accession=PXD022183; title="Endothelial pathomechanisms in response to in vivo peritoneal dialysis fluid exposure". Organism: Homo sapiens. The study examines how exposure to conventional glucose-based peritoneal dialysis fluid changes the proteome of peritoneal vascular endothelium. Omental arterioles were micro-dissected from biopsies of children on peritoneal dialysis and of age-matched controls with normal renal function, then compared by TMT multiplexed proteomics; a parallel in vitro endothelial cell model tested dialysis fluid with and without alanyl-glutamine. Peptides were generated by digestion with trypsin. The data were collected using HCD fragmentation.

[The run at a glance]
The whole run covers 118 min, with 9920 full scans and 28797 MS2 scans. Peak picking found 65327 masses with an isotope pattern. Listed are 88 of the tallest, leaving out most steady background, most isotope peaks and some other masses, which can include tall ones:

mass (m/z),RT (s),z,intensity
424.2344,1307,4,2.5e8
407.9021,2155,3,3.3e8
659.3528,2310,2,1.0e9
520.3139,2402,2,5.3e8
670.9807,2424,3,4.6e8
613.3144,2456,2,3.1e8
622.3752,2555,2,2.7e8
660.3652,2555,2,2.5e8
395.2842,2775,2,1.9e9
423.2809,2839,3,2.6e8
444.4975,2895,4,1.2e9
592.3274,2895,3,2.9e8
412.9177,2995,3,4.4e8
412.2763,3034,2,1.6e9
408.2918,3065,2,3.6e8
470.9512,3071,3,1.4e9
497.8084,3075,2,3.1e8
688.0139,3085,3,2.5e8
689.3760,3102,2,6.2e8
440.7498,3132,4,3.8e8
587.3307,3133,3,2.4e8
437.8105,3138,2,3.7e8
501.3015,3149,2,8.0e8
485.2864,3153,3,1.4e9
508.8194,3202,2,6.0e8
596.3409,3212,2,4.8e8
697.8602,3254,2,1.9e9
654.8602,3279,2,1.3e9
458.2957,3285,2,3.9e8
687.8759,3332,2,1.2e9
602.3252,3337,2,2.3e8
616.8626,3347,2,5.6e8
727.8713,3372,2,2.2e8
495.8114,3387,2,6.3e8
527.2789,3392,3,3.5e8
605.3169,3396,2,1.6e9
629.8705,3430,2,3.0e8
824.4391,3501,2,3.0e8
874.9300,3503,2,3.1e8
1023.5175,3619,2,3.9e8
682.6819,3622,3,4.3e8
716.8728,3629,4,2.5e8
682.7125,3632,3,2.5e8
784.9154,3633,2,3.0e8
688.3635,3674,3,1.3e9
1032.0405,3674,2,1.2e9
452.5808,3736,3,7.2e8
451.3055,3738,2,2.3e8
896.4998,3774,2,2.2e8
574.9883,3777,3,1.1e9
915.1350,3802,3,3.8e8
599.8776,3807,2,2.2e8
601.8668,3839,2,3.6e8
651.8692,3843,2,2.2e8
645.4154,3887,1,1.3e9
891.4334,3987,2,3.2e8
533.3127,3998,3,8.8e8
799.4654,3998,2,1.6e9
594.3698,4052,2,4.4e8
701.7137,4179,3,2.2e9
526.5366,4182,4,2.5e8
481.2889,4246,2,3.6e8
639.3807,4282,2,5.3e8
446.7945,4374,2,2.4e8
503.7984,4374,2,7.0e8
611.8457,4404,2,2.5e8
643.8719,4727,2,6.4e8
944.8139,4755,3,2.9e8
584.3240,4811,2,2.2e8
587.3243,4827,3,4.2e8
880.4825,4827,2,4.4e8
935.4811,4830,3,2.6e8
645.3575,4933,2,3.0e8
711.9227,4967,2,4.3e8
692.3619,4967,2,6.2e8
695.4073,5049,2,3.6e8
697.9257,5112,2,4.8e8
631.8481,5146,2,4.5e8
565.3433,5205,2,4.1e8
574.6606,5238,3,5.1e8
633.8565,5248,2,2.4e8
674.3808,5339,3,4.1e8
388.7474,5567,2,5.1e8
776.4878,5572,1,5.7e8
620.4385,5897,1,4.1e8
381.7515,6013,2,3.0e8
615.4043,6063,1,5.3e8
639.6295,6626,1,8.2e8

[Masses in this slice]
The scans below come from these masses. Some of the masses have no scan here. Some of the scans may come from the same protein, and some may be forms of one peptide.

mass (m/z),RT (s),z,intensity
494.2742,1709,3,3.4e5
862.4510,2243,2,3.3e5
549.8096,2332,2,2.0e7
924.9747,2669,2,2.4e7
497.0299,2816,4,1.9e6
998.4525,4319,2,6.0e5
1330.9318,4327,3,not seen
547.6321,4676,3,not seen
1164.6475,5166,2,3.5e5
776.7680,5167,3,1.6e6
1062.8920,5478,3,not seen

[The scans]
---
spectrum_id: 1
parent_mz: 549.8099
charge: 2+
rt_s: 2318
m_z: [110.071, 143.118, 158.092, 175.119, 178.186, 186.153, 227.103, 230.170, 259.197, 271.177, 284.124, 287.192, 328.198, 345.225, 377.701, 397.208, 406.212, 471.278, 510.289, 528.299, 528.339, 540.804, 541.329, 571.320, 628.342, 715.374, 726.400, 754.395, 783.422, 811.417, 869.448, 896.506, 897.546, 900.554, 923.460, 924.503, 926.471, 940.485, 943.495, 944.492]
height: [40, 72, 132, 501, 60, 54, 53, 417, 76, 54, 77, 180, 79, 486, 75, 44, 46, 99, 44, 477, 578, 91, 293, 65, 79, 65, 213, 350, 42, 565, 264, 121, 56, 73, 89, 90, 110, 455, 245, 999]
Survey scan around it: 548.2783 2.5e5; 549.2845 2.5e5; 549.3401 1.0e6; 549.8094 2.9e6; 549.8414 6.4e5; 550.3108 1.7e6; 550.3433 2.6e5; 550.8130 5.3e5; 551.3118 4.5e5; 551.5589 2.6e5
Candidate sequences:
#1 (tmt)-GPSGPQ(deam)GIR, 99%
Annotated peaks: b7 = 811.417, y1 = 175.119, y3 = 345.225, b4 = 528.299, intact tag = 230.170, b6 = 754.395, a6 = 726.400, b1 = 287.192, y1-17 = 158.092, a8 = 896.506, b3 = 471.278, p-18^2 = 540.804, b8 = 924.503, y6 = 628.342, y3-17 = 328.198, int. GPQ(deam) = 284.124, a1 = 259.197, y7 = 715.374, y5 = 571.320, y2-17 = 271.177, int. PQ(deam) = 227.103, b4-18 = 510.289, int. PQ(deam)GI = 397.208, a7 = 783.422

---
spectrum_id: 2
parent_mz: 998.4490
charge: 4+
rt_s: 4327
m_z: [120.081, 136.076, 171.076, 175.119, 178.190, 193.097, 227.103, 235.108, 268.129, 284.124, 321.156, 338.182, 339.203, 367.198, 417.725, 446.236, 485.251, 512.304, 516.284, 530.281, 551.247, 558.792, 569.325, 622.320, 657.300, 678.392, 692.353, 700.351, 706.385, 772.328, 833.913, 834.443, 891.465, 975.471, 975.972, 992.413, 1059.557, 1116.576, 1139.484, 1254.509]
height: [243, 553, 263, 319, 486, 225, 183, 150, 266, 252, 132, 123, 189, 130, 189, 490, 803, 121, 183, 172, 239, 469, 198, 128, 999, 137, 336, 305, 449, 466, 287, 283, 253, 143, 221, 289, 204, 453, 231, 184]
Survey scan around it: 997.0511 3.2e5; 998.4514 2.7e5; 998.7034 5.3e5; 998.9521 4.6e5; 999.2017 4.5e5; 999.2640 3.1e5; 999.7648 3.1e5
Candidate sequences:
#1 (tmt)-GPQGHQGPAGPP(ox)GP(ox)P(ox)GP(ox)P(ox)GPP(ox)GVSGGGYDFGYDGDFYR, 30%
#2 anything else, 70%
Annotated peaks: y5 = 657.300, y3 = 485.251, immonium Y = 136.076, b7^2 = 446.236, b10^2 = 558.792, y6 = 772.328, b10 = 1116.576, b5 = 706.385, b13^2 = 692.353, y1 = 175.119, y8 = 992.413, b16^2 = 833.913, b6 = 834.443, int. GPP(ox) = 268.129, int. P(ox)G = 171.076, b7 = 891.465, int. P(ox)GP(ox) = 284.124, immonium F = 120.081, int. PP(ox)GP(ox)P(ox)G = 551.247, y9 = 1139.484, b19^2 M+1 = 975.972, b9 = 1059.557, b4 = 569.325, b6^2 = 417.725, y10 = 1254.509, int. P(ox)P(ox) = 227.103, b9^2 = 530.281, b19^2 = 975.471, a5 = 678.392, y2-17 = 321.156, int. PP(ox)GV = 367.198, y2 = 338.182, b3 = 512.304

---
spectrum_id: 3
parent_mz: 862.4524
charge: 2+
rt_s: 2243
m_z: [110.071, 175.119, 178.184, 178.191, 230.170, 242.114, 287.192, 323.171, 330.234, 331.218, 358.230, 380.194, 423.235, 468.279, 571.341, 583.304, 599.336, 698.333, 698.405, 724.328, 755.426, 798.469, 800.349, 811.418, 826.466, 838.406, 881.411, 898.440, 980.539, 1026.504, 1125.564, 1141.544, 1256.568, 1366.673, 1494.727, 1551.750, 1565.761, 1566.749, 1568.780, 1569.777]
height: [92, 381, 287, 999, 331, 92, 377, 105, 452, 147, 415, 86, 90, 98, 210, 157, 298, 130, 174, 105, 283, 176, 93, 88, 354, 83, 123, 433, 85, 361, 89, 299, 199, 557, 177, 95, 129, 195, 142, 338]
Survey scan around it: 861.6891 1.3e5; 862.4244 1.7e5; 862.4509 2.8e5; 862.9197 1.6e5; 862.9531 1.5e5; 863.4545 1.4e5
Candidate sequences:
#1 (tmt)-GAP(ox)GAVGAPGPAGATGDR, 40%
#2 anything else, 60%
Annotated peaks: y16 = 1366.673, a2 = 330.234, y10 = 898.440, b2 = 358.230, y1 = 175.119, b1 = 287.192, y12 = 1026.504, b8 = 826.466, intact tag = 230.170, b5 = 599.336, b7 = 755.426, a5 = 571.341, a8 = 798.469, b6 = 698.405, y10-17 = 881.411, int. APGP = 323.171, int. AP(ox)G = 242.114, y13 = 1125.564, int. PGPAG = 380.194, b10 = 980.539

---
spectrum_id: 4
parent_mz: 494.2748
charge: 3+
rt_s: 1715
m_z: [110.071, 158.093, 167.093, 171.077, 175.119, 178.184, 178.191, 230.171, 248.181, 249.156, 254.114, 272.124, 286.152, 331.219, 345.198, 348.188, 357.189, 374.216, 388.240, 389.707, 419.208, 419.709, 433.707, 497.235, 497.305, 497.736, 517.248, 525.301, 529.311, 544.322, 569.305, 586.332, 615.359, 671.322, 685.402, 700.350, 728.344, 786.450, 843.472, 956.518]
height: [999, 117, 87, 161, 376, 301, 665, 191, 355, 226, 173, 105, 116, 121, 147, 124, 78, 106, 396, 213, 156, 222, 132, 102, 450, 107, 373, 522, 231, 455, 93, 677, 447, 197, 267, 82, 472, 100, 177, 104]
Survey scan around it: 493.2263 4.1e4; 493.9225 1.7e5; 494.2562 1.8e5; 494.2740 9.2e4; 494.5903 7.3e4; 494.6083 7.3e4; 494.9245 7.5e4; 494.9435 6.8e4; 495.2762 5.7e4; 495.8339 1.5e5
Candidate sequences:
#1 (tmt)-TGHP(ox)GTVGP(ox)AGIR, 75%
#2 anything else, 25%
Annotated peaks: immonium H = 110.071, y6 = 586.332, b3 = 525.301, a3 = 497.305, b2 = 388.240, y1 = 175.119, y7 = 685.402, y5 = 529.311, b6-18^2 = 389.707, intact tag = 230.171, y9 = 843.472, int. P(ox)GT-18 = 254.114, int. P(ox)G = 171.077, b5^2 = 348.188, b1 = 331.219, y1-17 = 158.093, int. P(ox)GT = 272.124, y10 = 956.518, y8 = 786.450, y6-17 = 569.305

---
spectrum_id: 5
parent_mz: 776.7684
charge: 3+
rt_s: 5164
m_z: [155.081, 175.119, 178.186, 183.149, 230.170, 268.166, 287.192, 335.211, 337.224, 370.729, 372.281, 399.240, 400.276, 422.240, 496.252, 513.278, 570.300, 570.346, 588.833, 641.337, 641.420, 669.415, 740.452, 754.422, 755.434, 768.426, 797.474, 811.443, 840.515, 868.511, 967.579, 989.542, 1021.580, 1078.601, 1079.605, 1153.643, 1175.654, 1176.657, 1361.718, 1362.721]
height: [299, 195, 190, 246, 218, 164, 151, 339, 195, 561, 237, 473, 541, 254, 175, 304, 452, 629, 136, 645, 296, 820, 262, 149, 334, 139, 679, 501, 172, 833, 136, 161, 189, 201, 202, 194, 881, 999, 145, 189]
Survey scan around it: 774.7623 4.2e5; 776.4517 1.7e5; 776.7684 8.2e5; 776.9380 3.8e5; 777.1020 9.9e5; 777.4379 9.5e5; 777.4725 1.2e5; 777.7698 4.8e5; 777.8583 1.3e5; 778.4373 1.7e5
Candidate sequences:
#1 (tmt)-GLP(ox)GVAGAVGEPGPLGIAGPP(ox)GAR, 70%
#2 anything else, 30%
Annotated peaks: y13 M+1 = 1176.657, y13 = 1175.654, b8 = 868.511, b5 = 669.415, b7 = 797.474, y7 = 641.337, b4 = 570.346, b2 = 400.276, y9 = 811.443, y6 = 570.300, y5 = 513.278, int. PG = 155.081, a5 = 641.420, b6 = 740.452, int. PGPLG = 422.240, a2 = 372.281, intact tag = 230.170, y12 M+1 = 1079.605, y12 = 1078.601, y1 = 175.119, b11 = 1153.643, y11 = 1021.580, y15 M+1 = 1362.721, y5-17 = 496.252, a8 = 840.515, int. GPL = 268.166, b1 = 287.192, y8 = 754.422, y15 = 1361.718, b9 = 967.579

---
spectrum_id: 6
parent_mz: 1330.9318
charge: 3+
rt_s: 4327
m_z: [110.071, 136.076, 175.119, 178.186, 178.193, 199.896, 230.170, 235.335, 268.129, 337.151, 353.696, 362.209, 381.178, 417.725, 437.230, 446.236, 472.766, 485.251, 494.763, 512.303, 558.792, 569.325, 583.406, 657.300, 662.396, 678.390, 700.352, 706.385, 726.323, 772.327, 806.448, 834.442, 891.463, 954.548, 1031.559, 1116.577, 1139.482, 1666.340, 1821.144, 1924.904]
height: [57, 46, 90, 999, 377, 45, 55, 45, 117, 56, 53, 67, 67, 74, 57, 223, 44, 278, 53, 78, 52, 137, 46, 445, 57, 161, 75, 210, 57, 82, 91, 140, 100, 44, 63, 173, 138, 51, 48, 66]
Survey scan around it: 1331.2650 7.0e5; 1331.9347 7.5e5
Candidate sequences:
#1 (tmt)-GPQGHQGPAGP(ox)P(ox)GP(ox)P(ox)GPP(ox)GPP(ox)GVSGGGYDFGYDGDFYR, 15%
#2 (tmt)-GPQGHQGPAGP(ox)P(ox)GPP(ox)GP(ox)P(ox)GPP(ox)GVSGGGYDFGYDGDFYR, 15%
#3 anything else, 70%
The peaks do not settle the modification site.
Annotated peaks under the best match: y5 = 657.300, y3 = 485.251, b7^2 = 446.236, b5 = 706.385, b10 = 1116.577, a5 = 678.390, b6 = 834.442, y9 = 1139.482, b4 = 569.325, int. P(ox)GP = 268.129, b7 = 891.463, a6 = 806.448, y1 = 175.119, y6 = 772.327, b3 = 512.303, b13^2 = 700.352, b6^2 = 417.725, int. P(ox)P(ox)GP = 381.178, immonium H = 110.071, b7-18^2 = 437.230, intact tag = 230.170, b8^2 = 494.763, b5^2 = 353.696, b10^2 = 558.792, immonium Y = 136.076

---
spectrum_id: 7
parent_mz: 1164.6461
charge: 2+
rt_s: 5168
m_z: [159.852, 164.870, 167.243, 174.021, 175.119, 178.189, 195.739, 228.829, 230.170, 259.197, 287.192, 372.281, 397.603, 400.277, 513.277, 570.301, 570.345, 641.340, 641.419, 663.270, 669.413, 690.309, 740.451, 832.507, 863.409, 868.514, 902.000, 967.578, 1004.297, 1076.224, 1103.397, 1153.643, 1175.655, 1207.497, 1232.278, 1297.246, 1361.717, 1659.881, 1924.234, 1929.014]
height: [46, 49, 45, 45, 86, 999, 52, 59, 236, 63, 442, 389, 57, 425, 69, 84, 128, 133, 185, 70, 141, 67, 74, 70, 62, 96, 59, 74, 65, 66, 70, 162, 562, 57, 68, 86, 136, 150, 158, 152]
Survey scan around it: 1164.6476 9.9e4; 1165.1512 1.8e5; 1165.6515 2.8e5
Candidate sequences:
#1 (tmt)-GLP(ox)GVAGAVGEPGPLGIAGPP(ox)GAR, 70%
#2 anything else, 30%
Annotated peaks: y13 = 1175.655, b1 = 287.192, b2 = 400.277, a2 = 372.281, intact tag = 230.170, a5 = 641.419, b11 = 1153.643, y22 = 1929.014, y19 = 1659.881, b5 = 669.413, y15 = 1361.717, y7 = 641.340, b4 = 570.345, b8 = 868.514, y1 = 175.119, y6 = 570.301, b6 = 740.451, b9 = 967.578, y5 = 513.277, a1 = 259.197

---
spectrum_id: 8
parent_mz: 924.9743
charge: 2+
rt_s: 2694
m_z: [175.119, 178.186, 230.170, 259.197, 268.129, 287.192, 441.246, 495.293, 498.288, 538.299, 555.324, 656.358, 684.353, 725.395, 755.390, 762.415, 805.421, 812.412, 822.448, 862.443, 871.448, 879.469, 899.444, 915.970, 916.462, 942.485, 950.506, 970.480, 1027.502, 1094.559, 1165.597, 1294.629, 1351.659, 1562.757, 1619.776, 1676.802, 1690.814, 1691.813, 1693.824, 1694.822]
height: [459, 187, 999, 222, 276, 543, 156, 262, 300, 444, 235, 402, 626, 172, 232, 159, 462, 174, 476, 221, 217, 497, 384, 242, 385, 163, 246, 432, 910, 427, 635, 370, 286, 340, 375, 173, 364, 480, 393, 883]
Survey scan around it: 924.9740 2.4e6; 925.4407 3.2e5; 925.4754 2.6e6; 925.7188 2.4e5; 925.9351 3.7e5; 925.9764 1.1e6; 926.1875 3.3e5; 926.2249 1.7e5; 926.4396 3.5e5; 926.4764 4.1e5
Candidate sequences:
#1 (tmt)-GPNGEAGSAGPP(ox)GPP(ox)GLR, 70%
#2 anything else, 30%
Annotated peaks: intact tag = 230.170, b10 = 1027.502, y13 = 1165.597, b5 = 684.353, b1 = 287.192, y9 = 879.469, y8 = 822.448, y8-17 = 805.421, y1 = 175.119, y5-17 = 538.299, b9 = 970.480, y12 = 1094.559, a5 = 656.358, p-17^2 = 916.462, b8 = 899.444, b13 = 1294.629, y17 = 1562.757, b3 = 498.288, y15 = 1351.659, int. GPP(ox) = 268.129, y10 = 950.506, p-18^2 = 915.970, y5 = 555.324, b6 = 755.390, a1 = 259.197, y9-17 = 862.443, a8 = 871.448, b7 = 812.412, y7 = 725.395, a9 = 942.485, y4-17 = 441.246

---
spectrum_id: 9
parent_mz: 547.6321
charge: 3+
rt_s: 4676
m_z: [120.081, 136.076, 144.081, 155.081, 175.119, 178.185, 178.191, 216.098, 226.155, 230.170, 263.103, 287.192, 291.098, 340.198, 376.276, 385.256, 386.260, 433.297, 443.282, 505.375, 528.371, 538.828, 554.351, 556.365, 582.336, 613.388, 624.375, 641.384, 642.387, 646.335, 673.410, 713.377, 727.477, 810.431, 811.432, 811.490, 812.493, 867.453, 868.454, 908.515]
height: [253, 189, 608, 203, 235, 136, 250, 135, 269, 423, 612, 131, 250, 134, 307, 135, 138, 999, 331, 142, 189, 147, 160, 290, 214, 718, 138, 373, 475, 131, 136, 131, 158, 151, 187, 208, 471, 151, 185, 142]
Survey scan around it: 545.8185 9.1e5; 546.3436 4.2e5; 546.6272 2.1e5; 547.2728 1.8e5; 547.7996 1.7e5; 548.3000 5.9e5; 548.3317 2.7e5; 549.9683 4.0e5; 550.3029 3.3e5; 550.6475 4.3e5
Candidate sequences:
#1 (tmt)-GVGLGPGPMGLM(ox)GPR, 95%
Annotated peaks: b5 = 613.388, intact tag = 230.170, b3 = 443.282, b4 = 556.365, y1 = 175.119, y6-64 = 582.336, a4 = 528.371, y8-64 = 810.431, y9-64 = 867.453, b2 = 386.260, b1 = 287.192, y6 = 646.335, y7-64 = 713.377

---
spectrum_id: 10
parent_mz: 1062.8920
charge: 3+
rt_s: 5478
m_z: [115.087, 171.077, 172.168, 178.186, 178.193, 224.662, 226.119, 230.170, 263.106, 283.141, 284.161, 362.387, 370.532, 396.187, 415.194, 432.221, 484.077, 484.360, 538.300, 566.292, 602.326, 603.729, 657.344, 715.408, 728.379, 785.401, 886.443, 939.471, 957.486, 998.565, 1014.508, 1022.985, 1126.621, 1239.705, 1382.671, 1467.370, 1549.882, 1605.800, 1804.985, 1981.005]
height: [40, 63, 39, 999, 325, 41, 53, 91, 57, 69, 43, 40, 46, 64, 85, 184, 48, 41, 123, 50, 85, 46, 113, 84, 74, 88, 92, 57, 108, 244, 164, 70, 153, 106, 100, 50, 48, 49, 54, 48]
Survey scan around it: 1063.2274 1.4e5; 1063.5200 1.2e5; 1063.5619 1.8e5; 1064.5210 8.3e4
Candidate sequences:
#1 (tmt)-GPSGEAGTAGPP(ox)GTP(ox)GPQGLLGAP(ox)GILGLP(ox)GSR, 35%
#2 anything else, 65%
Annotated peaks: y10 = 998.565, y4 = 432.221, b10 = 1014.508, y12 = 1126.621, b5 = 657.344, b9 = 957.486, y13 = 1239.705, b14 = 1382.671, b8 = 886.443, intact tag = 230.170, b7 = 785.401, y6 = 602.326, y4-17 = 415.194, y7 = 715.408, b6 = 728.379, int. GPQ = 283.141, int. P(ox)GPQ = 396.187, int. P(ox)G = 171.077, b9-18 = 939.471, y19 = 1804.985, int. PQ = 226.119, int. P(ox)GPQGL = 566.292, int. P(ox)GI = 284.161

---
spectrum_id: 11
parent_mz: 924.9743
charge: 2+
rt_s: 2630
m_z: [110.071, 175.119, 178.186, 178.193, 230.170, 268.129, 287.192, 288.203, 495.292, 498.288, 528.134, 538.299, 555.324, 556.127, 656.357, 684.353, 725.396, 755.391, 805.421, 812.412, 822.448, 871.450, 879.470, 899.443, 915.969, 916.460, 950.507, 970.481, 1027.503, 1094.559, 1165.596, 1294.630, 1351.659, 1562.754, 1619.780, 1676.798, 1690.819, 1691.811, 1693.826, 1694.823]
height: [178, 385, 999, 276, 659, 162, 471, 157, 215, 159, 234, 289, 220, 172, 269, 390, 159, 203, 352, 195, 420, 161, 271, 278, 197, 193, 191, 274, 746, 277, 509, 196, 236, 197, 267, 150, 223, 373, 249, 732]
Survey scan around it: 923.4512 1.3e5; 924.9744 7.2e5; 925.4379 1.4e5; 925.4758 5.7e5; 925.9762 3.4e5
Candidate sequences:
#1 (tmt)-GPNGEAGSAGPP(ox)GPP(ox)GLR, 70%
#2 anything else, 30%
Annotated peaks: b10 = 1027.503, intact tag = 230.170, y13 = 1165.596, b1 = 287.192, y8 = 822.448, b5 = 684.353, y1 = 175.119, y8-17 = 805.421, y5-17 = 538.299, b8 = 899.443, y12 = 1094.559, b9 = 970.481, y9 = 879.470, a5 = 656.357, y15 = 1351.659, y5 = 555.324, b6 = 755.391, p-18^2 = 915.969, y17 = 1562.754, b13 = 1294.630, b7 = 812.412, p-17^2 = 916.460, y10 = 950.507, int. GPP(ox) = 268.129, a8 = 871.450, y7 = 725.396, b3 = 498.288, y2 = 288.203

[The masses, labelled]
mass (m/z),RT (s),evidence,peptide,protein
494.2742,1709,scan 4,(tmt)-TGHP(ox)GTVGP(ox)AGIR (uncertain),"COL1A2, if the peptide is right"
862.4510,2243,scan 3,(tmt)-GAP(ox)GAVGAPGPAGATGDR (only a guess),"COL1A2, if the peptide is right"
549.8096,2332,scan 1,(tmt)-GPSGPQ(deam)GIR,COL1A2
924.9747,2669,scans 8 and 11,(tmt)-GPNGEAGSAGPP(ox)GPP(ox)GLR (uncertain),"COL1A2, if the peptide is right"
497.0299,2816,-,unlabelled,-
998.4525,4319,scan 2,(tmt)-GPQGHQGPAGPP(ox)GP(ox)P(ox)GP(ox)P(ox)GPP(ox)GVSGGGYDFGYDGDFYR (only a guess),"COL1A2, if the peptide is right"
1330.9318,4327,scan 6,(tmt)-GPQGHQGPAGP(ox)P(ox)GP(ox)P(ox)GPP(ox)GPP(ox)GVSGGGYDFGYDGDFYR (only a guess),"COL1A2, if the peptide is right"
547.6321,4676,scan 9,(tmt)-GVGLGPGPMGLM(ox)GPR,COL1A2
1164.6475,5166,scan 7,(tmt)-GLP(ox)GVAGAVGEPGPLGIAGPP(ox)GAR (uncertain),"COL1A2, if the peptide is right"
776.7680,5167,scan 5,(tmt)-GLP(ox)GVAGAVGEPGPLGIAGPP(ox)GAR (uncertain),"COL1A2, if the peptide is right"
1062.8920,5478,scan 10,(tmt)-GPSGEAGTAGPP(ox)GTP(ox)GPQGLLGAP(ox)GILGLP(ox)GSR (only a guess),"COL1A2, if the peptide is right"

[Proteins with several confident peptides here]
- Scans 1 and 9: 2 peptides of Collagen alpha-2(I) chain (COL1A2, P08123). These scans cover residues 85-99 and 997-1005 of its 1366 residues. Scans 2, 3, 4, 5, 6, 7, 8, 10 and 11 may belong here too.